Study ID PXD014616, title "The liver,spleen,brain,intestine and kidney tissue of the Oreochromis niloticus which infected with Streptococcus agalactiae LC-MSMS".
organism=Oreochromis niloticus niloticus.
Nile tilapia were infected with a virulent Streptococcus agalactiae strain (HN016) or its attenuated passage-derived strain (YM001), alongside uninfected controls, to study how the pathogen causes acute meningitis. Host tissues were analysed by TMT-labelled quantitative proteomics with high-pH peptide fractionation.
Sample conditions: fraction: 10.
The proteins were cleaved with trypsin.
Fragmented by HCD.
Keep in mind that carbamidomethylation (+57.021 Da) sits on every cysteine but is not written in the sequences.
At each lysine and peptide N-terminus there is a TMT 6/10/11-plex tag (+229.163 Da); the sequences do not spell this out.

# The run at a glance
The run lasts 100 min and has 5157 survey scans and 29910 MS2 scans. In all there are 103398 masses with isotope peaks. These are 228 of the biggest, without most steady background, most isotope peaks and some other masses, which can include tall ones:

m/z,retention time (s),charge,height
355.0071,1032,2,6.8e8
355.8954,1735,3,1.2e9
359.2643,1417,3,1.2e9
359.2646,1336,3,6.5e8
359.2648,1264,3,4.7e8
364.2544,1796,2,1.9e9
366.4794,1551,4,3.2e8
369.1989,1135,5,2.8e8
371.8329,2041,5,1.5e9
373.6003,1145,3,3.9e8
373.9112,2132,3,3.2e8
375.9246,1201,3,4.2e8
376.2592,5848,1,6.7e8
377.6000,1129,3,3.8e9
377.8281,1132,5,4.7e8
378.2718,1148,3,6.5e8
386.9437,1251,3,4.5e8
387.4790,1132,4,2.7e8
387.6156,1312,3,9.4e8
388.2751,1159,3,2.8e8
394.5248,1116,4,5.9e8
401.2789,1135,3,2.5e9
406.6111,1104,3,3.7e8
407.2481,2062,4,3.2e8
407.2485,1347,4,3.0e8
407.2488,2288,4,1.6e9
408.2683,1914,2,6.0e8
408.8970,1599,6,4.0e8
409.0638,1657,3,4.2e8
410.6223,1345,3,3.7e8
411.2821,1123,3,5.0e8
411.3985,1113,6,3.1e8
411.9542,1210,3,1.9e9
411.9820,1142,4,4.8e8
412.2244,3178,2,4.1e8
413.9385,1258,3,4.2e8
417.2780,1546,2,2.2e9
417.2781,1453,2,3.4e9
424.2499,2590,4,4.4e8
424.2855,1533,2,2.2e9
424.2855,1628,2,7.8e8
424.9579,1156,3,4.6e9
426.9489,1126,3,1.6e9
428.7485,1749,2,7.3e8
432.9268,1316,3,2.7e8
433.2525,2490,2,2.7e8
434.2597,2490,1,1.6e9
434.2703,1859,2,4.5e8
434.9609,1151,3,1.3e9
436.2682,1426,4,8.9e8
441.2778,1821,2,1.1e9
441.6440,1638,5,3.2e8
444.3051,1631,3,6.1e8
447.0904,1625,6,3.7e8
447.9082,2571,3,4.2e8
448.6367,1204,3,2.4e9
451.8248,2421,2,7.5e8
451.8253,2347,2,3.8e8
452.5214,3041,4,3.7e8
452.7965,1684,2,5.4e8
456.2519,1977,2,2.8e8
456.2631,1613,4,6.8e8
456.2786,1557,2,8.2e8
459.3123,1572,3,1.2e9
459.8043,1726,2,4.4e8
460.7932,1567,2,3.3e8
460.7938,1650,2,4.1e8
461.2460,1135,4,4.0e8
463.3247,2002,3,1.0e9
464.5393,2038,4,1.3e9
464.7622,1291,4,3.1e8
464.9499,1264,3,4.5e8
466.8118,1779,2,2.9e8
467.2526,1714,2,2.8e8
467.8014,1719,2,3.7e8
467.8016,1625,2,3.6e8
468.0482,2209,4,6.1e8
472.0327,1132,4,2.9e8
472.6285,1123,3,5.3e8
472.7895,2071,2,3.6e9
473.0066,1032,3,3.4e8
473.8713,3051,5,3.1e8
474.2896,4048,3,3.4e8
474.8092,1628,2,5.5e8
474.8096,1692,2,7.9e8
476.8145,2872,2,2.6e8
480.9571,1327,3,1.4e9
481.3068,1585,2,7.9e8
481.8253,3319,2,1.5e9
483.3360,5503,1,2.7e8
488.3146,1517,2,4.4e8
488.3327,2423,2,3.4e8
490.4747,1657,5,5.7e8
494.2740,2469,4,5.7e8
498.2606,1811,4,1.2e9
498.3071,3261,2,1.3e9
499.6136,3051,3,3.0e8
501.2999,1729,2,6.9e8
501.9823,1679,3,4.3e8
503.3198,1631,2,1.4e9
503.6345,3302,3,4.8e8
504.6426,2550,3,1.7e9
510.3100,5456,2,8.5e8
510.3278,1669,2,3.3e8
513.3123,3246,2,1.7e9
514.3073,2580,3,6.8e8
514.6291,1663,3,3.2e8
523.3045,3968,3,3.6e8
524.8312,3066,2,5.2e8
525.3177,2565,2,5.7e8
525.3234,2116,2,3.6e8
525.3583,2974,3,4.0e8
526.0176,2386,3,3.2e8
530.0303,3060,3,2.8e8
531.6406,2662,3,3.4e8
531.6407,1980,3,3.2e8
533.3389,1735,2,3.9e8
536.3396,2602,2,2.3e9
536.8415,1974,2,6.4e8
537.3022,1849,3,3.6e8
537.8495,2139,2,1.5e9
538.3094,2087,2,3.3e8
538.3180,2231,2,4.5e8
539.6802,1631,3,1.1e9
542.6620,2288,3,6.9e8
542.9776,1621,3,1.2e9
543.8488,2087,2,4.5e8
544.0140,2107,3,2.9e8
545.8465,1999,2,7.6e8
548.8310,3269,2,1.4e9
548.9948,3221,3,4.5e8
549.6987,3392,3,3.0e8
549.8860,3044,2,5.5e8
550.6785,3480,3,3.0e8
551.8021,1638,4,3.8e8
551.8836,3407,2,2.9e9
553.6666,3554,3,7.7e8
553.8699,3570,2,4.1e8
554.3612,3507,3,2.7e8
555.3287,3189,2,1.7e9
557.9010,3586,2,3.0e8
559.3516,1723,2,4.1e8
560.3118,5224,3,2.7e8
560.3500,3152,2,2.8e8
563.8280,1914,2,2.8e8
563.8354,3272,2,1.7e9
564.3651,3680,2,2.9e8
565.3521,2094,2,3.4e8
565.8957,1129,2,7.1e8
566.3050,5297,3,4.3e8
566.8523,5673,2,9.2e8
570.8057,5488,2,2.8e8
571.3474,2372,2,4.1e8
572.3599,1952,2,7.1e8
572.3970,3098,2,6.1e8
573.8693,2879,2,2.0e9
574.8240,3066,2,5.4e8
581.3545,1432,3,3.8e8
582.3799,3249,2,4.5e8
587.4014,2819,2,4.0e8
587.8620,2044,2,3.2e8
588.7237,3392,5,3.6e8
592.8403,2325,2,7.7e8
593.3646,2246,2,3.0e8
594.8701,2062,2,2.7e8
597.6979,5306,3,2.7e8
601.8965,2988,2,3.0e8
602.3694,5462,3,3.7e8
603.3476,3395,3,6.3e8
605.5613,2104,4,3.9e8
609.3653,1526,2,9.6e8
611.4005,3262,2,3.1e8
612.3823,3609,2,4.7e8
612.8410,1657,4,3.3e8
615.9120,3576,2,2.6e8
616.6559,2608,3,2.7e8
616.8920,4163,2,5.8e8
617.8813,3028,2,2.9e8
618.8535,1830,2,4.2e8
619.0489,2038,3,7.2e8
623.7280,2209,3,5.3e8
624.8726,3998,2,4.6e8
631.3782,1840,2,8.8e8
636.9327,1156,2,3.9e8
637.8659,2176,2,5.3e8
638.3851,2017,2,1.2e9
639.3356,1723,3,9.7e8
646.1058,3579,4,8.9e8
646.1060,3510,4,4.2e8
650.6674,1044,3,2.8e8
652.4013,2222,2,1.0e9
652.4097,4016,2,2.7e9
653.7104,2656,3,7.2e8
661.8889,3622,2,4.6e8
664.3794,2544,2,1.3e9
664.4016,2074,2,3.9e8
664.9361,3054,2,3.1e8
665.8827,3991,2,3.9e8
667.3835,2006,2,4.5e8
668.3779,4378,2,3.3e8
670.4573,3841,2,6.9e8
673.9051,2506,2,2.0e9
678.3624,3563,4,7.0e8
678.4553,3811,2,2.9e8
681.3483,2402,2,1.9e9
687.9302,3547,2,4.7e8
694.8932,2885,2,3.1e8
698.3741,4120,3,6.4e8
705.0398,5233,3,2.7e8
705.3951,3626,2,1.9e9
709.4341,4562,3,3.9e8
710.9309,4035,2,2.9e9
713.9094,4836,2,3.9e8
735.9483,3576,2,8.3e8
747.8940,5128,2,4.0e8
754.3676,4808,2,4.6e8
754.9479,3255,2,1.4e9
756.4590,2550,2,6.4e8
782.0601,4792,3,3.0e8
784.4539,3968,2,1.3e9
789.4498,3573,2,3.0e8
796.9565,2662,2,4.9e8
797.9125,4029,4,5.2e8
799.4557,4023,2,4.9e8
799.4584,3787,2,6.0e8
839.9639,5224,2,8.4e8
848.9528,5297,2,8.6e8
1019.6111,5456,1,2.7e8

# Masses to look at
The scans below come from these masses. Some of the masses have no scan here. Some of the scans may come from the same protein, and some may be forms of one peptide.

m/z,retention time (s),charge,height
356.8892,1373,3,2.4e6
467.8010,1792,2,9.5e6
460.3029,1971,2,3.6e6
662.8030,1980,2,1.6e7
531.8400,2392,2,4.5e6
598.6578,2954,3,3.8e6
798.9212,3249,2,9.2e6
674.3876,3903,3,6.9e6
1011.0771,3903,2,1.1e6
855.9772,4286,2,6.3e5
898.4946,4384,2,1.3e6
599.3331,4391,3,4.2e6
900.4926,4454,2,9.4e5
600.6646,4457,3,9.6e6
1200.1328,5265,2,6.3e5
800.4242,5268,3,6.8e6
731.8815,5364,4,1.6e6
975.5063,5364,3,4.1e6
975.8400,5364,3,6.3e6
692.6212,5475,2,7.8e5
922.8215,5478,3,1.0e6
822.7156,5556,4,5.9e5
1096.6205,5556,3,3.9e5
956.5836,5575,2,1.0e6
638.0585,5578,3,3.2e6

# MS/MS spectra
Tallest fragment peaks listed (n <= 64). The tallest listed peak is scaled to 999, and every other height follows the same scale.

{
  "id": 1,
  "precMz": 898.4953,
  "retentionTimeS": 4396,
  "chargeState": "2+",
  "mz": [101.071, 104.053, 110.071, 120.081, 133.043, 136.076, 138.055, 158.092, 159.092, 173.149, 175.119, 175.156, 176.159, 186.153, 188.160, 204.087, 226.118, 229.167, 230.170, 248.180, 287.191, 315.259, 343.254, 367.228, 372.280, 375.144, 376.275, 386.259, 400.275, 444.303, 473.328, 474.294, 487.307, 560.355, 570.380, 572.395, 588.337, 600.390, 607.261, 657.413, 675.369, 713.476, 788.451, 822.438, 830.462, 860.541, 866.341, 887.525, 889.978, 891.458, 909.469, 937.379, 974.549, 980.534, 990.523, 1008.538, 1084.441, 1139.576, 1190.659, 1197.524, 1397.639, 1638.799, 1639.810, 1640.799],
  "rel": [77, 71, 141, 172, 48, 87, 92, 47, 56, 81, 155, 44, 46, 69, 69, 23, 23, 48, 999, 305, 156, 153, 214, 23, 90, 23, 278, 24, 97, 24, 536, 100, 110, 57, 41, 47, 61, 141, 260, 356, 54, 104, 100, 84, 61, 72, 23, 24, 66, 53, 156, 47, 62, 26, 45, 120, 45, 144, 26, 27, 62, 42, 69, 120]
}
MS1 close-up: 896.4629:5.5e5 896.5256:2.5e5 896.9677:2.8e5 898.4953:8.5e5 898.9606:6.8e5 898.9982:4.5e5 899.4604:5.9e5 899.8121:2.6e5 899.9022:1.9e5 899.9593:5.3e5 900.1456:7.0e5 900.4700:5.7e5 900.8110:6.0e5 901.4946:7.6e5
Peak identities: 376.275 is y1; 473.328 is y2; 560.355 is y3; 657.413 is y4; 788.451 is y5; 887.525 is y6; 974.549 is y7; 343.254 is b1; 474.294 is b2; 588.337 is b3; 675.369 is b4; 822.438 is b5; 909.469 is b6; 1008.538 is b7; 1139.576 is b8; 891.458 is b6-H2O; 990.523 is b7-H2O; 315.259 is a1; 889.978 is prec-NH3^2; 104.053 is Imm-M; 120.081 is Imm-F; 230.170 is intact tag
Sequence: IMNSFSVMPSPK
ID confidence: 0.99
Likely interfering peptide: GISLLFASGDSGAGCR, charge 2, m/z 898.96; its peaks: 175.119 is y1; 400.275 is b2; 487.307 is b3; 600.390 is b4; 607.261 is y6; 713.476 is b5; 860.541 is b6; 866.341 is y9; 937.379 is y10; 1084.441 is y11; 1190.659 is b10; 1197.524 is y12; 1397.639 is y14

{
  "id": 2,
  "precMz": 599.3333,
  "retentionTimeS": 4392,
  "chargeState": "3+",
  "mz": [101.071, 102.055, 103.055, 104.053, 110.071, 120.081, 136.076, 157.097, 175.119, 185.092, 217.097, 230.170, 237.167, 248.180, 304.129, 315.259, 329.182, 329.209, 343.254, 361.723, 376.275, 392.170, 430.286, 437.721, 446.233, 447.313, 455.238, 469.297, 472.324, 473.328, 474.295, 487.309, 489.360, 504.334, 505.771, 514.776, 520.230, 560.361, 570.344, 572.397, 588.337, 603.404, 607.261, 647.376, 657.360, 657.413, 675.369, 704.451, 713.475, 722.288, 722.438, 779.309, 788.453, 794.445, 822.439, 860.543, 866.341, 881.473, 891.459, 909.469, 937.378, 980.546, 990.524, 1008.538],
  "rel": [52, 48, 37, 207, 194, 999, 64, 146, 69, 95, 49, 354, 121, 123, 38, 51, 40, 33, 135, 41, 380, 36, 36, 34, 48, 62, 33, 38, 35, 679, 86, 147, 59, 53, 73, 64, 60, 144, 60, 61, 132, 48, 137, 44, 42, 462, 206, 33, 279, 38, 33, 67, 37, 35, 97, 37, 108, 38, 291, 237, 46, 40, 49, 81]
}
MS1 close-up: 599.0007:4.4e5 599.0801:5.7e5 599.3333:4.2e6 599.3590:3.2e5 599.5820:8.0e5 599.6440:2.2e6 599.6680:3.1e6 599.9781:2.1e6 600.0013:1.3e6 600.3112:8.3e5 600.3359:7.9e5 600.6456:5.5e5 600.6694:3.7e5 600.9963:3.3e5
The same neutral mass as scan 1, in a different charge state and at about the same time. Shared peaks include that scan's b5, b6, b7, y1, y2, y3, y4 and y5.
Peak identities: 376.275 is y1; 473.328 is y2; 237.167 is y2^2; 560.361 is y3; 657.413 is y4; 329.209 is y4^2; 788.453 is y5; 343.254 is b1; 474.295 is b2; 588.337 is b3; 675.369 is b4; 822.439 is b5; 909.469 is b6; 1008.538 is b7; 657.360 is b4-H2O; 891.459 is b6-H2O; 990.524 is b7-H2O; 315.259 is a1; 647.376 is a4; 794.445 is a5; 881.473 is a6; 980.546 is a7; 157.097 is int PS-CO; 185.092 is int PS; 104.053 is Imm-M; 120.081 is Imm-F; 230.170 is intact tag
Sequence: IMNSFSVMPSPK
ID confidence: 0.99
Likely interfering peptide: GISLLFASGDSGAGCR, charge 3, m/z 599.64; its peaks: 175.119 is y1; 392.170 is y3; 487.309 is b3; 520.230 is y5; 607.261 is y6; 713.475 is b5; 722.288 is y7; 779.309 is y8; 860.543 is b6; 866.341 is y9; 937.378 is y10

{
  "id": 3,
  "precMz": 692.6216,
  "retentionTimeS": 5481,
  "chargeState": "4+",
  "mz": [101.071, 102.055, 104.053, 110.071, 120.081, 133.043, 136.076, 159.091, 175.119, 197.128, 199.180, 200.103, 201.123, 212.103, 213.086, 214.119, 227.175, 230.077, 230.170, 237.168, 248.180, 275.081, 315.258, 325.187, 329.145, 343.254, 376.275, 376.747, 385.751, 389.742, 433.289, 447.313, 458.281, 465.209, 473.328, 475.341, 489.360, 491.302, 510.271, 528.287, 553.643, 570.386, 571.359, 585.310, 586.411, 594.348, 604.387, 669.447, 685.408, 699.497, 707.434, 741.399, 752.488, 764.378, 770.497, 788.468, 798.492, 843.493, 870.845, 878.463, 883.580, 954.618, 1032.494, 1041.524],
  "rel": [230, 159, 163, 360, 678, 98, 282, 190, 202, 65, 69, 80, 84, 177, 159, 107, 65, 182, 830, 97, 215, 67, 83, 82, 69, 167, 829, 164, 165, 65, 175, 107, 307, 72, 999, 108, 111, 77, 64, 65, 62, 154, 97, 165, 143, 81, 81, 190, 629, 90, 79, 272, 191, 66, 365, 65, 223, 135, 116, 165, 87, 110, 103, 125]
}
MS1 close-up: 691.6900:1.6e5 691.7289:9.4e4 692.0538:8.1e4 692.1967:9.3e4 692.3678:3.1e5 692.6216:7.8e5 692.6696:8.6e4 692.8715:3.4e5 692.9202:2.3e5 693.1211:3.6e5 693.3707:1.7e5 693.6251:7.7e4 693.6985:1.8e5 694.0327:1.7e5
Peak identities: 175.119 is y1; 528.287 is y4; 585.310 is y5; 741.399 is y7; 878.463 is y8; 1041.524 is y9; 764.378 is y13^2; 343.254 is b1; 458.281 is b2; 571.359 is b3; 685.408 is b4; 798.492 is b5; 315.258 is a1; 770.497 is a5; 214.119 is int GVG; 329.145 is int DNV; 101.071 is Imm-Q; 110.071 is Imm-H; 133.043 is Imm-C(cam); 136.076 is Imm-Y; 230.170 is intact tag
Sequence: LDINLLDNVVNCLYHGVGPQQR with an M+1 precursor
ID confidence: 0.95

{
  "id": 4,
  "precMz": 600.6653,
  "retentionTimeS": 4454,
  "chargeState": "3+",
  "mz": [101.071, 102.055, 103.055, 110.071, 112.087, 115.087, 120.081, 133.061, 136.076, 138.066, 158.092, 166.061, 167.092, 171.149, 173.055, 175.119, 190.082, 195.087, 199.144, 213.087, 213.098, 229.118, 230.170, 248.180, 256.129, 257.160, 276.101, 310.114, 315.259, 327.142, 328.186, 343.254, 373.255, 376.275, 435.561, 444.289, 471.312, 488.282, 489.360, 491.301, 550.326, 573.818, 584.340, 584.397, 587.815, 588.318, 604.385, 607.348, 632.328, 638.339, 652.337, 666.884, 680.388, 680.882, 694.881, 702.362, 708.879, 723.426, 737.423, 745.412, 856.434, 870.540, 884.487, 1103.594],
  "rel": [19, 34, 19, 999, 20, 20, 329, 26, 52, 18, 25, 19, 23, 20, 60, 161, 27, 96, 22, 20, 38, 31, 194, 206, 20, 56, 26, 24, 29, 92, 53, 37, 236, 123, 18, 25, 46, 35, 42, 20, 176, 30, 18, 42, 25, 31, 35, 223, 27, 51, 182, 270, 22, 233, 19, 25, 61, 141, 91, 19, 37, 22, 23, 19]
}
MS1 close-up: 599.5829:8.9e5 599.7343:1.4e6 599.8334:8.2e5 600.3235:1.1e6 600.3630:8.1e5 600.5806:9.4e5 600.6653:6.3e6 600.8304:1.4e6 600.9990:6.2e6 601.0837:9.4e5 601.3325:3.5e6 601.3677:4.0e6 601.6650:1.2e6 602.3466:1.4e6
Peak identities: 133.061 is y1; 190.082 is y2; 327.142 is y3; 343.254 is b1; 471.312 is b3; 584.397 is b4; 444.289 is b6^2; 550.326 is b8^2; 607.348 is b9^2; 680.882 is b10^2; 737.423 is b11^2; 173.055 is y2-NH3; 310.114 is y3-NH3; 870.540 is b6-NH3; 315.259 is a1; 167.092 is int HG-CO; 195.087 is int HG; 213.087 is int PD; 110.071 is Imm-H; 112.087 is Imm-R-NH3; 120.081 is Imm-F; 230.170 is intact tag
Sequence: IGALFRPDNFIHGN
ID confidence: 0.99

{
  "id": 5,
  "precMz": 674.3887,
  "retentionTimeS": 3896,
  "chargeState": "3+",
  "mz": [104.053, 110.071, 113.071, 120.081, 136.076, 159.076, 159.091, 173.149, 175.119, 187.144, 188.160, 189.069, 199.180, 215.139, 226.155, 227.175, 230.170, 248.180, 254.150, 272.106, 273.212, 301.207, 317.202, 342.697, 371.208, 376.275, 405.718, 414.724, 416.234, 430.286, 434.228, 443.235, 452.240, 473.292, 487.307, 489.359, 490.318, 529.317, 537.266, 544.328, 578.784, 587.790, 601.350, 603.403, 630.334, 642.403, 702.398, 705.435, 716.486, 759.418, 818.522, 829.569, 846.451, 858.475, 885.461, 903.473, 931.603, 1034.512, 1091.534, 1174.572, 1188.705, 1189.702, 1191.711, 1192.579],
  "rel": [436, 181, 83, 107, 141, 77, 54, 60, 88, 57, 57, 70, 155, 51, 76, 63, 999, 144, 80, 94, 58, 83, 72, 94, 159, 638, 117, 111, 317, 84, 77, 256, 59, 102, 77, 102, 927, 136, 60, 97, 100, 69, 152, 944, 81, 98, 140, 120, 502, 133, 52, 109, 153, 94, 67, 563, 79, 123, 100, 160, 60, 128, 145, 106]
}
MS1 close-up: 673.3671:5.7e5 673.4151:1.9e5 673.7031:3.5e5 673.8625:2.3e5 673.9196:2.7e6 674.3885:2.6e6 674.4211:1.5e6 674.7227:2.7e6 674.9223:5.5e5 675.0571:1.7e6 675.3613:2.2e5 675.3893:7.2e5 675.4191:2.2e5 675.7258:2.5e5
Peak identities: 376.275 is y1; 490.318 is y2; 603.403 is y3; 716.486 is y4; 829.569 is y5; 317.202 is b1; 430.286 is b2; 487.307 is b3; 544.328 is b4; 601.350 is b5; 702.398 is b6; 759.418 is b7; 846.451 is b8; 903.473 is b9; 1034.512 is b10; 1091.534 is b11; 1192.579 is b12; 473.292 is y2-NH3; 885.461 is b9-H2O; 1174.572 is b12-H2O; 159.076 is int GT; 187.144 is int TL-CO; 189.069 is int GM; 199.180 is int LI-CO; 215.139 is int TL; 227.175 is int LI; 104.053 is Imm-M; 230.170 is intact tag
Sequence: SLGGGTGSGMGTLIINK
ID confidence: 0.99

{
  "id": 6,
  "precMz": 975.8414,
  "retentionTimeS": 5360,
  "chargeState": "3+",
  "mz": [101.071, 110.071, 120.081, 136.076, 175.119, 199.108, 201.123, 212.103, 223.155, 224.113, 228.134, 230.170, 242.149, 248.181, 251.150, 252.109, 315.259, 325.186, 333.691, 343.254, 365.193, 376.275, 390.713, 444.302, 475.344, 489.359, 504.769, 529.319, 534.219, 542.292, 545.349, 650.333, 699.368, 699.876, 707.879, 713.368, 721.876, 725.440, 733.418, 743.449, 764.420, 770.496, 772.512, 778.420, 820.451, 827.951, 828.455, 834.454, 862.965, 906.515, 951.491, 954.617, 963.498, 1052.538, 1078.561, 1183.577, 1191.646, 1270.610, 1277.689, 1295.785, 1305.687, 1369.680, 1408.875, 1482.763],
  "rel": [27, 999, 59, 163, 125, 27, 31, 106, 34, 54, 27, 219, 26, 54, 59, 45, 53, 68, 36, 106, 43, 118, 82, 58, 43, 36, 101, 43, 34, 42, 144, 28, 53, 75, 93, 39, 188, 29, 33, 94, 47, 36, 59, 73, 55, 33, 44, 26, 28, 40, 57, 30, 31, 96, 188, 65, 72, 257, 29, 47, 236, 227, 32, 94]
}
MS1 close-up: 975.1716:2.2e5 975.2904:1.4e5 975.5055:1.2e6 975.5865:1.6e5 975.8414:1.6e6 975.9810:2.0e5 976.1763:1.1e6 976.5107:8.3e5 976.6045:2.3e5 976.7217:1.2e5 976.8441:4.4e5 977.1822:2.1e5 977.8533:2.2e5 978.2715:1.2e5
Peak identities: 175.119 is y1; 733.418 is y7; 820.451 is y8; 951.491 is y9; 1052.538 is y10; 1183.577 is y11; 1270.610 is y12; 1369.680 is y13; 1482.763 is y14; 343.254 is b1; 444.302 is b2; 545.349 is b3; 743.449 is b5; 906.515 is b6; 1078.561 is b8; 1191.646 is b9; 1305.687 is b10; 721.876 is b11^2; 778.420 is b12^2; 827.951 is b13^2; 725.440 is b5-H2O; 713.368 is b11-NH3^2; 315.259 is a1; 1277.689 is a10; 199.108 is int TP; 201.123 is int VT; 223.155 is int HL-CO; 224.113 is int NH-CO; 228.134 is int LN; 251.150 is int HL; 252.109 is int NH; 365.193 is int LNH; 534.219 is int PTYGD; 110.071 is Imm-H; 136.076 is Imm-Y; 230.170 is intact tag; 828.455 is b13^2 M+1
Sequence: LTTPTYGDLNHLVSMTMSGVTTSLR with an M+1 precursor
ID confidence: 0.99

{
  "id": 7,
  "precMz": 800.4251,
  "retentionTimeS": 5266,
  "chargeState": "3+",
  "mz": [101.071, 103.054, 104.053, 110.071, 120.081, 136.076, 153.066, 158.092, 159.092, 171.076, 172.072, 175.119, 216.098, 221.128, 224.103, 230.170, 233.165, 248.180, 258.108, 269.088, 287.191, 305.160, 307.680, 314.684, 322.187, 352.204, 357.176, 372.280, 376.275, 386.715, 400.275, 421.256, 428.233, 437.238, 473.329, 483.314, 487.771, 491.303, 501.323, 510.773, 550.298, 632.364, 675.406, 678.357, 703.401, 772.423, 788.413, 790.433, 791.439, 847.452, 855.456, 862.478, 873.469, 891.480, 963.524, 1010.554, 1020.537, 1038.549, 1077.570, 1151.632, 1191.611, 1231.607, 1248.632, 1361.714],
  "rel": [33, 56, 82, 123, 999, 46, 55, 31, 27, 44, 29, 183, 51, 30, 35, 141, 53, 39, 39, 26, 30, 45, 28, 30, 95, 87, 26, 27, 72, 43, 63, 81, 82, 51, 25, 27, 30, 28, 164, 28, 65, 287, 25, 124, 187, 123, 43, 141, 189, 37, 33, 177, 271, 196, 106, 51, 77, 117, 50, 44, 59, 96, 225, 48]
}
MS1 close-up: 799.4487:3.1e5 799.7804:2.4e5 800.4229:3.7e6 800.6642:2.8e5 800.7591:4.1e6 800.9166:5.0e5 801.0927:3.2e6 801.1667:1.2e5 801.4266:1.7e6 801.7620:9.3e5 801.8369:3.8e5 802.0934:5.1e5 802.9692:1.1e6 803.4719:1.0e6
Peak identities: 175.119 is y1; 322.187 is y2; 421.256 is y3; 550.298 is y4; 678.357 is y5; 791.439 is y6; 862.478 is y7; 963.524 is y8; 1077.570 is y9; 1191.611 is y10; 1248.632 is y11; 1361.714 is y12; 287.191 is b1; 400.275 is b2; 501.323 is b3; 632.364 is b4; 703.401 is b5; 790.433 is b6; 891.480 is b7; 1038.549 is b8; 1151.632 is b9; 158.092 is y1-NH3; 305.160 is y2-NH3; 1231.607 is y11-NH3; 483.314 is b3-H2O; 772.423 is b6-H2O; 873.469 is b7-H2O; 1020.537 is b8-H2O; 372.280 is a2; 473.329 is a3; 675.406 is a5; 1010.554 is a8; 172.072 is int GN; 216.098 is int NT; 258.108 is int QE; 357.176 is int QEV; 101.071 is Imm-Q; 104.053 is Imm-M; 120.081 is Imm-F; 230.170 is intact tag
Sequence: GLTMASTFIGNNTAIQEVFR
ID confidence: 0.99

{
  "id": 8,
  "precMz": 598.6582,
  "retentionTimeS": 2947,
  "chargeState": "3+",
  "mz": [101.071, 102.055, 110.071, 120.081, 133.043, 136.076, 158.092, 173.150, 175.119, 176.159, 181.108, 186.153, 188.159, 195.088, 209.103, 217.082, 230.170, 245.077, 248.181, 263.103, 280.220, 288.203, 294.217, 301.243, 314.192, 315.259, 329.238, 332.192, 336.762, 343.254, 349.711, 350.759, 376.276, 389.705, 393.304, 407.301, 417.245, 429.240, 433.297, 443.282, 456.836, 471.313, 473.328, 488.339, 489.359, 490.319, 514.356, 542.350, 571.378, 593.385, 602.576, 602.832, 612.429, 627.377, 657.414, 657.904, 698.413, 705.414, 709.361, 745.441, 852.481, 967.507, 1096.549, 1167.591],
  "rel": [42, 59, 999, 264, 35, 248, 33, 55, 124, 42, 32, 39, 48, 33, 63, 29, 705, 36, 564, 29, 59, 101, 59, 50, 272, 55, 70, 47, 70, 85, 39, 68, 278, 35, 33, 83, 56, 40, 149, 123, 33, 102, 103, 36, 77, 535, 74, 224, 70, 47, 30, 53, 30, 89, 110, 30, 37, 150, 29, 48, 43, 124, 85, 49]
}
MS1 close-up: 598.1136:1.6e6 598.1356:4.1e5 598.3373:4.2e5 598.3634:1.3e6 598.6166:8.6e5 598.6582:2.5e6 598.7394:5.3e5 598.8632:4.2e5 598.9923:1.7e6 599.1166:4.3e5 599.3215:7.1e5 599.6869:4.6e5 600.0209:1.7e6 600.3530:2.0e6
Peak identities: 376.276 is y1; 433.297 is y2; 490.319 is y3; 627.377 is y4; 314.192 is y4^2; 698.413 is y5; 349.711 is y5^2; 329.238 is b1; 443.282 is b2; 542.350 is b3; 705.414 is b4; 852.481 is b5; 967.507 is b6; 1096.549 is b7; 1167.591 is b8; 301.243 is a1; 514.356 is a3; 181.108 is int AH-CO; 195.088 is int HG; 209.103 is int AH; 217.082 is int N[Deamidated]E-CO; 245.077 is int N[Deamidated]E; 263.103 is int FN[Deamidated]; 102.055 is Imm-E; 110.071 is Imm-H; 120.081 is Imm-F; 136.076 is Imm-Y; 230.170 is intact tag
Sequence: VNVYFN[Deamidated]EAHGGK
ID confidence: 0.99

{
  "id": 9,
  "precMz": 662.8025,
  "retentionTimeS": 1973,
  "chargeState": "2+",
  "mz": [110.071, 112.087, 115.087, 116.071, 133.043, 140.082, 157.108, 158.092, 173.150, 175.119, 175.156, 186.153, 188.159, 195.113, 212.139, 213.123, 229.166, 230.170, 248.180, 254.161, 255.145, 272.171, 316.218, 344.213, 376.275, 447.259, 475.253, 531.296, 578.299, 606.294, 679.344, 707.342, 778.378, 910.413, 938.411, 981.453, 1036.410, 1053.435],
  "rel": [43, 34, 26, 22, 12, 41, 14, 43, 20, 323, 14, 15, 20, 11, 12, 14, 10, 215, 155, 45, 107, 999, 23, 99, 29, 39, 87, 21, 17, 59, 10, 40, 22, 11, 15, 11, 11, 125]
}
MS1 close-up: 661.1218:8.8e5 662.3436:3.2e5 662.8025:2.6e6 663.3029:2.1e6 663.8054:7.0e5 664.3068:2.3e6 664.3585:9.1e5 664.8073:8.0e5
Peak identities: 175.119 is y1; 272.171 is y2; 344.213 is b1; 475.253 is b2; 606.294 is b3; 707.342 is b4; 778.378 is b5; 938.411 is b6; 1053.435 is b7; 157.108 is y1-H2O; 158.092 is y1-NH3; 254.161 is y2-H2O; 255.145 is y2-NH3; 1036.410 is b7-NH3; 316.218 is a1; 447.259 is a2; 578.299 is a3; 679.344 is a4; 910.413 is a6; 112.087 is Imm-R-NH3; 133.043 is Imm-C(cam); 230.170 is intact tag
Sequence: NMMTACDPR
ID confidence: 0.99

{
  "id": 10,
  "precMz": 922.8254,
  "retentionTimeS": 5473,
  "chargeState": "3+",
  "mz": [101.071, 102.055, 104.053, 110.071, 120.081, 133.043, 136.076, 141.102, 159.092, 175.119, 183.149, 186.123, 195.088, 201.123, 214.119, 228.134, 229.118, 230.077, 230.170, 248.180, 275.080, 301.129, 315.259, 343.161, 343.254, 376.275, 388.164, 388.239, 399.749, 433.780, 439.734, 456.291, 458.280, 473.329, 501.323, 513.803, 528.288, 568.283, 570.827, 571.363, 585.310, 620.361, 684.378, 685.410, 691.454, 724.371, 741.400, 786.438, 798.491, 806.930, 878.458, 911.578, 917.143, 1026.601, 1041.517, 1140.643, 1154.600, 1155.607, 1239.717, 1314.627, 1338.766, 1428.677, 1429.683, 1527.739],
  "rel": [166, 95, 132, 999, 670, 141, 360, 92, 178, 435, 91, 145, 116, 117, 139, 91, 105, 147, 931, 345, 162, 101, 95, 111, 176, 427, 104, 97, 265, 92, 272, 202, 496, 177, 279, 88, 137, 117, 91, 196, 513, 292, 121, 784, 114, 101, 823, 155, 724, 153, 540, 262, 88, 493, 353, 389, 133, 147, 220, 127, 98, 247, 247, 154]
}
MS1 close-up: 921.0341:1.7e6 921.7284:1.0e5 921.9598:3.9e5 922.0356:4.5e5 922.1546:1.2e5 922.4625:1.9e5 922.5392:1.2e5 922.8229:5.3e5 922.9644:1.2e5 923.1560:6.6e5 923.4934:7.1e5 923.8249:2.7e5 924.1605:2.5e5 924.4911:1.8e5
Peak identities: 175.119 is y1; 528.288 is y4; 585.310 is y5; 684.378 is y6; 741.400 is y7; 878.458 is y8; 439.734 is y8^2; 1041.517 is y9; 1154.600 is y10; 1314.627 is y11; 1428.677 is y12; 1527.739 is y13; 343.254 is b1; 458.280 is b2; 571.363 is b3; 685.410 is b4; 798.491 is b5; 911.578 is b6; 1026.601 is b7; 1140.643 is b8; 1239.717 is b9; 568.283 is y5-NH3; 724.371 is y7-NH3; 315.259 is a1; 917.143 is prec-NH3^3; 186.123 is int NV-CO; 195.088 is int HG; 201.123 is int DI-CO; 214.119 is int NV; 228.134 is int IN; 229.118 is int DI; 230.077 is int DN; 275.080 is int NC; 301.129 is int YH; 343.161 is int DIN; 388.164 is int NCL; 101.071 is Imm-Q; 110.071 is Imm-H; 133.043 is Imm-C(cam); 136.076 is Imm-Y; 230.170 is intact tag; 1155.607 is y10 M+1; 1429.683 is y12 M+1
Sequence: LDINLLDNVVNCLYHGVGPQQR
ID confidence: 0.99

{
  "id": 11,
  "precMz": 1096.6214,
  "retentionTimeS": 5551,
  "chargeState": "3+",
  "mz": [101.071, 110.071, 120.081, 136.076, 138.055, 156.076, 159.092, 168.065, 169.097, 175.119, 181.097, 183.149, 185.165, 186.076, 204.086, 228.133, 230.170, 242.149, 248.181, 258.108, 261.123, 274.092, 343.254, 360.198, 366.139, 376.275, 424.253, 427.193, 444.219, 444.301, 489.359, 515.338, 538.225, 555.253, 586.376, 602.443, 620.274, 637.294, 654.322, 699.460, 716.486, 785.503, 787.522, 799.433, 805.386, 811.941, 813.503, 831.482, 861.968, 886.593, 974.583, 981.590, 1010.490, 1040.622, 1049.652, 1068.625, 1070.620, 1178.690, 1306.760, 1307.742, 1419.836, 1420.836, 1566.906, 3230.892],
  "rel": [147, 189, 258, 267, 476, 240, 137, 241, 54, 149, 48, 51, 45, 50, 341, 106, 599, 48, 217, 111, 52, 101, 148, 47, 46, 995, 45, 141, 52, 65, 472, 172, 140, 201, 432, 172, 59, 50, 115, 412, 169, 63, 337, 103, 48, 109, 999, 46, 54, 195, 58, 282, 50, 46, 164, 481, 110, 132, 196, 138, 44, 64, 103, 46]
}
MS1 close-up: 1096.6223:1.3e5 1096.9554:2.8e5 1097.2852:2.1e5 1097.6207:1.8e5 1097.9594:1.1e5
Peak identities: 376.275 is y1; 489.359 is y2; 602.443 is y3; 716.486 is y4; 787.522 is y5; 886.593 is y6; 1049.652 is y7; 1178.690 is y8; 1306.760 is y9; 1419.836 is y10; 1566.906 is y11; 343.254 is b1; 444.301 is b2; 515.338 is b3; 586.376 is b4; 699.460 is b5; 813.503 is b6; 981.590 is b8; 1068.625 is b9; 785.503 is a6; 1040.622 is a9; 169.097 is int PA; 228.133 is int LN; 242.149 is int IQ; 258.108 is int QE; 427.193 is int PTNN; 555.253 is int PTNNQ; 654.322 is int PTNNQV; 101.071 is Imm-Q; 120.081 is Imm-F; 136.076 is Imm-Y; 230.170 is intact tag; 1420.836 is y10 M+1
Sequence: ITAALNPASPTNNQVFIQEYVANLLK
ID confidence: 0.99

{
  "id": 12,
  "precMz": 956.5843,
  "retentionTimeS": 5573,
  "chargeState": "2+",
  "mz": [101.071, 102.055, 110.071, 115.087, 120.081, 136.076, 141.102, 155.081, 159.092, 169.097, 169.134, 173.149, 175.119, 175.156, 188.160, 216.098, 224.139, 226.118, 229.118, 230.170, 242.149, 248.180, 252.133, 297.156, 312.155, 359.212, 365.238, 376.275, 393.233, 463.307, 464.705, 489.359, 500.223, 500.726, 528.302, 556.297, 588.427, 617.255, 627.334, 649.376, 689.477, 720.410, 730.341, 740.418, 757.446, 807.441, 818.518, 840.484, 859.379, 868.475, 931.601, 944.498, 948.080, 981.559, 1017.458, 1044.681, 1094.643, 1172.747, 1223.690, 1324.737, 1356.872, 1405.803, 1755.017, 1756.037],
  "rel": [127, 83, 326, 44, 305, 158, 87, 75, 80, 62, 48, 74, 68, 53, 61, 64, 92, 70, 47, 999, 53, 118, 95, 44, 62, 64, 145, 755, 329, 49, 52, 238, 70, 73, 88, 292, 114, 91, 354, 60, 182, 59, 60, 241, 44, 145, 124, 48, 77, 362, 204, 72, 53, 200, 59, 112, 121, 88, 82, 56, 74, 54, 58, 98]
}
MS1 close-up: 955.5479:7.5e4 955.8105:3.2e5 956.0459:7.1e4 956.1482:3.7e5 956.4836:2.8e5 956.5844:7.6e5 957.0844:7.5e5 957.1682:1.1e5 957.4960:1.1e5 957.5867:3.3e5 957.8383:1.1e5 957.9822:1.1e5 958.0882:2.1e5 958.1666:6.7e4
Peak identities: 376.275 is y1; 489.359 is y2; 588.427 is y3; 689.477 is y4; 818.518 is y5; 931.601 is y6; 1044.681 is y7; 1172.747 is y8; 1356.872 is y10; 393.233 is b1; 556.297 is b2; 627.334 is b3; 740.418 is b4; 868.475 is b5; 981.559 is b6; 1094.643 is b7; 1223.690 is b8; 1324.737 is b9; 1405.803 is b10-H2O; 365.238 is a1; 528.302 is a2; 840.484 is a5; 242.149 is int LQ; 101.071 is Imm-Q; 102.055 is Imm-E; 136.076 is Imm-Y; 230.170 is intact tag
Sequence: YYALQILETVIK
ID confidence: 0.99

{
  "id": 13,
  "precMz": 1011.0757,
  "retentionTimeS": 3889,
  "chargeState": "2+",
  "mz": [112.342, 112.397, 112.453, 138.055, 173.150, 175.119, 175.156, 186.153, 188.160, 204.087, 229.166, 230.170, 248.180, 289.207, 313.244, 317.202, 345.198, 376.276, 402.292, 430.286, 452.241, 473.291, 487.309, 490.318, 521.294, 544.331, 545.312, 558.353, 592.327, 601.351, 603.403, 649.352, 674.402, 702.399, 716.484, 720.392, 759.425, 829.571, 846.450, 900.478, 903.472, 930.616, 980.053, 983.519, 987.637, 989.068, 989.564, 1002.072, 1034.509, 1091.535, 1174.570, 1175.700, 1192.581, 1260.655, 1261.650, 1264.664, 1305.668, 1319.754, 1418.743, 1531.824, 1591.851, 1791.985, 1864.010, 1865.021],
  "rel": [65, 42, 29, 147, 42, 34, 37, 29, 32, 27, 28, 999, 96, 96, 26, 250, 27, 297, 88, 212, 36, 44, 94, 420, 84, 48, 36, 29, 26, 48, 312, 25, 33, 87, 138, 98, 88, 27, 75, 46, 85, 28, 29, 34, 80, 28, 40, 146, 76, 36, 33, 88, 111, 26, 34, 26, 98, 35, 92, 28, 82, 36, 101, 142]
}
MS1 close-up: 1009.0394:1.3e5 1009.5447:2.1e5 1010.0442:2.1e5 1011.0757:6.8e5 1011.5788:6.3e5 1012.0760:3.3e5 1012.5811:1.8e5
Same neutral mass as scan 5, at another charge and at about the same time. The peaks in common include that scan's b10, b11, b12, y1, y2, y3, y4 and y5.
Peak identities: 376.276 is y1; 490.318 is y2; 603.403 is y3; 716.484 is y4; 829.571 is y5; 930.616 is y6; 987.637 is y7; 1175.700 is y9; 1319.754 is y11; 1591.851 is y15; 317.202 is b1; 430.286 is b2; 487.309 is b3; 544.331 is b4; 601.351 is b5; 702.399 is b6; 759.425 is b7; 846.450 is b8; 903.472 is b9; 1034.509 is b10; 1091.535 is b11; 1192.581 is b12; 1305.668 is b13; 1418.743 is b14; 1531.824 is b15; 473.291 is y2-NH3; 1174.570 is b12-H2O; 289.207 is a1; 402.292 is a2; 674.402 is a6; 1002.072 is prec-H2O^2; 230.170 is intact tag
Sequence: SLGGGTGSGMGTLIINK
ID confidence: 0.99

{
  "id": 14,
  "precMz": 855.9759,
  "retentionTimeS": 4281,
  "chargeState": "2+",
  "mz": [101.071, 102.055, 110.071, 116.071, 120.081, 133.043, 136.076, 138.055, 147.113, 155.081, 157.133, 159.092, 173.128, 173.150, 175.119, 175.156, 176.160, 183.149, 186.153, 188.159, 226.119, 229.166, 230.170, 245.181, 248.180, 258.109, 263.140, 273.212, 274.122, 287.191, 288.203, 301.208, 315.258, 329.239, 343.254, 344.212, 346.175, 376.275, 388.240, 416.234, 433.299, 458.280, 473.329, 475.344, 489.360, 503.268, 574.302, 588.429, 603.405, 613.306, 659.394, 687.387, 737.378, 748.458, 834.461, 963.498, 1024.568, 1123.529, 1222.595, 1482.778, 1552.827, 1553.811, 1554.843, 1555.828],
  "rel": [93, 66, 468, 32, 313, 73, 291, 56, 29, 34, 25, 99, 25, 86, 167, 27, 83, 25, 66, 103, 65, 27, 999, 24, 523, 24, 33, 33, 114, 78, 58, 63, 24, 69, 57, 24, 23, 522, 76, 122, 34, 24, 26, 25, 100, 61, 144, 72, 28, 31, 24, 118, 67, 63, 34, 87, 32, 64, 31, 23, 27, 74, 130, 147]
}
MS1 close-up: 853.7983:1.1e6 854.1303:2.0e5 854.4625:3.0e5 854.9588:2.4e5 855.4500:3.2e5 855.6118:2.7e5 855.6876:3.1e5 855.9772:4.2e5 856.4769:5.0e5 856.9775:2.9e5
Peak identities: 376.275 is y1; 489.360 is y2; 588.429 is y3; 748.458 is y4; 1024.568 is y6; 287.191 is b1; 416.234 is b2; 503.268 is b3; 574.302 is b4; 687.387 is b5; 834.461 is b6; 963.498 is b7; 1123.529 is b8; 1222.595 is b9; 388.240 is a2; 659.394 is a5; 102.055 is Imm-E; 120.081 is Imm-F; 133.043 is Imm-C(cam); 230.170 is intact tag
Sequence: GESALFECVIK
ID confidence: 0.99

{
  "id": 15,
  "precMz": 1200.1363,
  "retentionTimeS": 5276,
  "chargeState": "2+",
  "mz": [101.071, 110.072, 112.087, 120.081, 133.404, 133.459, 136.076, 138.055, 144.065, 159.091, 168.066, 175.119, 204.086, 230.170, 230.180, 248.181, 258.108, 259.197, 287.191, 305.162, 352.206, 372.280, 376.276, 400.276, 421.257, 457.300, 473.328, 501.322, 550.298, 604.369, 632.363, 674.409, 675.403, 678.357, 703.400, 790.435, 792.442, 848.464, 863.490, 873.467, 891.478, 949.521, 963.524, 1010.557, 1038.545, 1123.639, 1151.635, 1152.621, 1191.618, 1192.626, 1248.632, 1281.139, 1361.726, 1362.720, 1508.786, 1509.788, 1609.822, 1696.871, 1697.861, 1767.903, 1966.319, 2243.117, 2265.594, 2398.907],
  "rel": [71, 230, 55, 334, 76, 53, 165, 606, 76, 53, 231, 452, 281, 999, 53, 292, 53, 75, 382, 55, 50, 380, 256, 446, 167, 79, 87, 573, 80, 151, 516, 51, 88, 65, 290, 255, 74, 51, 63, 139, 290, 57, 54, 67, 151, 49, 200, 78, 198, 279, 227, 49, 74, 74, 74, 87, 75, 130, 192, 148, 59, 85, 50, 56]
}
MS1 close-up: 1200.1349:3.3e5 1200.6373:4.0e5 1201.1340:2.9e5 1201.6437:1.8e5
Same neutral mass as scan 7, at another charge and at about the same time. Shared peaks include scan 7's y1, y3, y4, y5, y8, y10, y11 and y12.
Peak identities: 175.119 is y1; 421.257 is y3; 550.298 is y4; 678.357 is y5; 963.524 is y8; 1191.618 is y10; 1248.632 is y11; 1361.726 is y12; 1508.786 is y13; 1609.822 is y14; 1696.871 is y15; 1767.903 is y16; 287.191 is b1; 400.276 is b2; 501.322 is b3; 632.363 is b4; 703.400 is b5; 790.435 is b6; 891.478 is b7; 1038.545 is b8; 1151.635 is b9; 305.162 is y2-NH3; 873.467 is b7-H2O; 259.197 is a1; 372.280 is a2; 473.328 is a3; 604.369 is a4; 675.403 is a5; 863.490 is a7; 1010.557 is a8; 1123.639 is a9; 258.108 is int QE; 101.071 is Imm-Q; 112.087 is Imm-R-NH3; 120.081 is Imm-F; 230.170 is intact tag; 1192.626 is y10 M+1; 1362.720 is y12 M+1; 1509.788 is y13 M+1; 1697.861 is y15 M+1
Sequence: GLTMASTFIGNNTAIQEVFR
ID confidence: 0.99

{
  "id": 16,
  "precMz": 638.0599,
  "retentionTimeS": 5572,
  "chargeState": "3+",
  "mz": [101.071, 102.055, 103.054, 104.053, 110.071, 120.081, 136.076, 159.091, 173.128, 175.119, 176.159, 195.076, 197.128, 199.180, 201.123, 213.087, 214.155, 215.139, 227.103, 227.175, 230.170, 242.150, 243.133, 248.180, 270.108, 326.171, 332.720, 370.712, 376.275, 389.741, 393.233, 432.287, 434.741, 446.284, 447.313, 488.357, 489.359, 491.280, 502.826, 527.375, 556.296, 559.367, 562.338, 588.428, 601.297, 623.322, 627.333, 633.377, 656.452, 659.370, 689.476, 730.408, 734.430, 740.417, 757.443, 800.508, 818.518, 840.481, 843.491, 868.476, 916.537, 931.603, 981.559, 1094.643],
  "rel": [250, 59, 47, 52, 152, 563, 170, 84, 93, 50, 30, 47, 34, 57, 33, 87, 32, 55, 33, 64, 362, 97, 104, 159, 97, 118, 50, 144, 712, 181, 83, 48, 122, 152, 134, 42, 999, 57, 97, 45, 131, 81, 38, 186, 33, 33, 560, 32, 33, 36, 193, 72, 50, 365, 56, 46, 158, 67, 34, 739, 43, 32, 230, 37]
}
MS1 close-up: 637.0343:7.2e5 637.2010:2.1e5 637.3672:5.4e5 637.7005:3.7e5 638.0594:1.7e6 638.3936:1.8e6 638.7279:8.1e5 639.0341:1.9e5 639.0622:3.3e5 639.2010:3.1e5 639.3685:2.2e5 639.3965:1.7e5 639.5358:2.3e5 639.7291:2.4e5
The same neutral mass as scan 12, in a different charge state and at about the same time. Shared peaks include scan 12's b6, b7, y1, y2, y3, y4, y5 and y6.
Peak identities: 376.275 is y1; 489.359 is y2; 588.428 is y3; 689.476 is y4; 818.518 is y5; 931.603 is y6; 393.233 is b1; 556.296 is b2; 627.333 is b3; 740.417 is b4; 868.476 is b5; 981.559 is b6; 1094.643 is b7; 800.508 is y5-H2O; 840.481 is a5; 173.128 is int TV-CO; 199.180 is int IL-CO; 201.123 is int TV; 214.155 is int LQ-CO; 215.139 is int LE-CO; 227.175 is int IL; 242.150 is int LQ; 243.133 is int LE; 101.071 is Imm-Q; 102.055 is Imm-E; 136.076 is Imm-Y; 230.170 is intact tag
Sequence: YYALQILETVIK
ID confidence: 0.99

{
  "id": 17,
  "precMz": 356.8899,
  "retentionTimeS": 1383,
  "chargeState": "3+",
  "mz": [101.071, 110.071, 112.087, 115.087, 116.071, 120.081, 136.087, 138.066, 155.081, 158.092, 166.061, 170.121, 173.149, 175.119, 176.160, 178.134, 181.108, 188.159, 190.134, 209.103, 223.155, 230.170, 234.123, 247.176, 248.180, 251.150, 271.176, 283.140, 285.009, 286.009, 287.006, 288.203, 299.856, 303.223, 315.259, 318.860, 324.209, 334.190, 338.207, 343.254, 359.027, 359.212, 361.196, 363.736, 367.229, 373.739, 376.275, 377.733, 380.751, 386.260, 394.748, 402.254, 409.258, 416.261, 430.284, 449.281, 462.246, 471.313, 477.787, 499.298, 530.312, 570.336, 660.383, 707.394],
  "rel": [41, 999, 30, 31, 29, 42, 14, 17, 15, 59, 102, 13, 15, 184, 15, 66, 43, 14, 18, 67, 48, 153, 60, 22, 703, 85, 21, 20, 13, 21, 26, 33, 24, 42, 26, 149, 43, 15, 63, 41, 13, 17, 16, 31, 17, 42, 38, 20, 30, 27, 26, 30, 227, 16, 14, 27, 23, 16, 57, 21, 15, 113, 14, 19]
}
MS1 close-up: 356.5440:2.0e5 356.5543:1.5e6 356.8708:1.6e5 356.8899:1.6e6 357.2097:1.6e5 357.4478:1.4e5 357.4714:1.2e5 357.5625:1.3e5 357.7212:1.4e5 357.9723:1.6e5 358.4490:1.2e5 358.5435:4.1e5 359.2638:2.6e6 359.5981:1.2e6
Peak identities: -
Sequence: no confident match

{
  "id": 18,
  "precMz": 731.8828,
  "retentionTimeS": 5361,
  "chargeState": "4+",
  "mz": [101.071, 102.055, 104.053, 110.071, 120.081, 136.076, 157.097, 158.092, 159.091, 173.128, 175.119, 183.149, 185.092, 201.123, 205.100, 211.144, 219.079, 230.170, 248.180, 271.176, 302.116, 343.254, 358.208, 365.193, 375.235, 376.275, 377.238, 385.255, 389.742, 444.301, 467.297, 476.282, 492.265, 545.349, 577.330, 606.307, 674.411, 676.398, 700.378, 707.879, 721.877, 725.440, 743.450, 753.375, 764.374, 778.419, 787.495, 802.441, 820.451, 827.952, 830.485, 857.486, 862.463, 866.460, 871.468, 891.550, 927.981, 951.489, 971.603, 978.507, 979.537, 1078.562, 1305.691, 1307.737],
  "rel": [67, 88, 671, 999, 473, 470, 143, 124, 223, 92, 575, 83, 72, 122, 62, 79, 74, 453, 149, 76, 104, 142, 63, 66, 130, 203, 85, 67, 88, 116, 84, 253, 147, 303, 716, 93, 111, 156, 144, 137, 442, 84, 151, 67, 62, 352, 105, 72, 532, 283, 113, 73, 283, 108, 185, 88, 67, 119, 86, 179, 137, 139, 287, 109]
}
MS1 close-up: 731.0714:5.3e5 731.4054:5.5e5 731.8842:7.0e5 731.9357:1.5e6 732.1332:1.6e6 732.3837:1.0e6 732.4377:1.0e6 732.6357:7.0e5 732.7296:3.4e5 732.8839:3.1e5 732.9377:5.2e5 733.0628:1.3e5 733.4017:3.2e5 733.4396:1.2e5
Peak identities: 175.119 is y1; 375.235 is y3; 476.282 is y4; 577.330 is y5; 676.398 is y6; 820.451 is y8; 951.489 is y9; 343.254 is b1; 444.301 is b2; 545.349 is b3; 743.450 is b5; 1078.562 is b8; 1305.691 is b10; 721.877 is b11^2; 778.419 is b12^2; 827.952 is b13^2; 871.468 is b14^2; 158.092 is y1-NH3; 271.176 is y2-NH3; 358.208 is y3-NH3; 802.441 is y8-H2O; 725.440 is b5-H2O; 862.463 is b14-H2O^2; 927.981 is b15-H2O^2; 978.507 is b16-H2O^2; 157.097 is int GV; 173.128 is int VT-CO; 201.123 is int VT; 219.079 is int SM; 365.193 is int LNH; 104.053 is Imm-M; 110.071 is Imm-H; 136.076 is Imm-Y; 230.170 is intact tag
Sequence: LTTPTYGDLNHLVSMTMSGVTTSLR
ID confidence: 0.99

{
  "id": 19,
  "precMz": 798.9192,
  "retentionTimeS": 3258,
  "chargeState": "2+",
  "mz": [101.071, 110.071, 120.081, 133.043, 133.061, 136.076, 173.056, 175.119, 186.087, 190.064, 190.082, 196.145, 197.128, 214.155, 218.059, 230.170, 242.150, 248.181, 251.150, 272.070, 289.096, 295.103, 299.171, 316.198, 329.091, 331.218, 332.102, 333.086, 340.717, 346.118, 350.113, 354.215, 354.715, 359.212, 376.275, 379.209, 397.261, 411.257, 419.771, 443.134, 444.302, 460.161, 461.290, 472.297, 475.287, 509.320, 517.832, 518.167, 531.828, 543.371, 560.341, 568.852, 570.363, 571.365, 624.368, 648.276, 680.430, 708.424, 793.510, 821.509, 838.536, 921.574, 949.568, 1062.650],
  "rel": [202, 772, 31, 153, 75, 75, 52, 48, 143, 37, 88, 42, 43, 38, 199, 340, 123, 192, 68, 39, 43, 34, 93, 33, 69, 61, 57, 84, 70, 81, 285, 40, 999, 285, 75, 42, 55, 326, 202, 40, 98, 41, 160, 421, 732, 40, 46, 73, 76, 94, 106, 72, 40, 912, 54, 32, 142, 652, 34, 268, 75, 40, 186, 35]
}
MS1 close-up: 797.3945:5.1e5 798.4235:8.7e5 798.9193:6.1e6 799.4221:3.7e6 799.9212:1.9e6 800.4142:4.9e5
Peak identities: 133.061 is y1; 190.082 is y2; 350.113 is y3; 648.276 is y6; 359.212 is b1; 472.297 is b2; 571.365 is b3; 708.424 is b4; 821.509 is b5; 949.568 is b6; 475.287 is b6^2; 1062.650 is b7; 531.828 is b7^2; 560.341 is b8^2; 624.368 is b9^2; 173.056 is y2-NH3; 332.102 is y3-H2O; 333.086 is y3-NH3; 460.161 is y4-H2O; 518.167 is y5-NH3; 331.218 is a1; 444.302 is a2; 543.371 is a3; 680.430 is a4; 793.510 is a5; 921.574 is a6; 186.087 is int GQ; 190.064 is int CG-CO; 214.155 is int LQ-CO; 218.059 is int CG; 242.150 is int LQ; 251.150 is int HL; 289.096 is int QC; 299.171 is int QIG; 346.118 is int GQC; 379.209 is int HLQ; 101.071 is Imm-Q; 110.071 is Imm-H; 133.043 is Imm-C(cam); 230.170 is intact tag
Sequence: EIVHLQIGQCGN
ID confidence: 0.99

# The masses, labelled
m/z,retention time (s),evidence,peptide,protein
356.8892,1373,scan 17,unlabelled,-
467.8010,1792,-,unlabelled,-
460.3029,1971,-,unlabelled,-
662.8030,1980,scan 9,NMMTACDPR,tubb1
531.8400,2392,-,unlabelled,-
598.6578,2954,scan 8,VNVYFN[Deamidated]EAHGGK,tubb1
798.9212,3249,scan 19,EIVHLQIGQCGN,tubb1
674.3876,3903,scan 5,SLGGGTGSGMGTLIINK,tubb1
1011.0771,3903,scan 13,SLGGGTGSGMGTLIINK,tubb1
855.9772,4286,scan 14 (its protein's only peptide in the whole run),GESALFECVIK,Ig-like domain-containing protein (A0A669EBH5) (rests on one peptide)
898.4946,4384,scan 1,IMNSFSVMPSPK,tubb1
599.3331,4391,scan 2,IMNSFSVMPSPK,tubb1
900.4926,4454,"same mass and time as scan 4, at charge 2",IGALFRPDNFIHGN,tubb1
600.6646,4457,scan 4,IGALFRPDNFIHGN,tubb1
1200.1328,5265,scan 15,GLTMASTFIGNNTAIQEVFR,tubb1
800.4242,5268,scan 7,GLTMASTFIGNNTAIQEVFR,tubb1
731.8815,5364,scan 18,LTTPTYGDLNHLVSMTMSGVTTSLR,tubb1
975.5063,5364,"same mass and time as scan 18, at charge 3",LTTPTYGDLNHLVSMTMSGVTTSLR,tubb1
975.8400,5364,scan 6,LTTPTYGDLNHLVSMTMSGVTTSLR with an M+1 precursor,tubb1
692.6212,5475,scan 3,LDINLLDNVVNCLYHGVGPQQR with an M+1 precursor,XPO1
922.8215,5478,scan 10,LDINLLDNVVNCLYHGVGPQQR,XPO1
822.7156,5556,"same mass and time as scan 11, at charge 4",ITAALNPASPTNNQVFIQEYVANLLK,XPO1
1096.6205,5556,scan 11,ITAALNPASPTNNQVFIQEYVANLLK,XPO1
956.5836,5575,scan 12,YYALQILETVIK,XPO1
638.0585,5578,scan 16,YYALQILETVIK,XPO1

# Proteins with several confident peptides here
- Scans 1, 2, 4, 5, 6, 7, 8, 9, 13, 15, 18 and 19: 8 peptides of Tubulin beta chain (tubb1, I3K020). These scans cover residues 3-14, 47-58, 81-94, 138-154, 163-174, 217-241, 298-306 and 360-379 of its 473 residues.
- Scans 3, 10, 11, 12 and 16: 3 peptides of Exportin-1 (XPO1, A0A669DL01). These scans cover residues 35-56, 89-100 and 970-995 of its 1083 residues.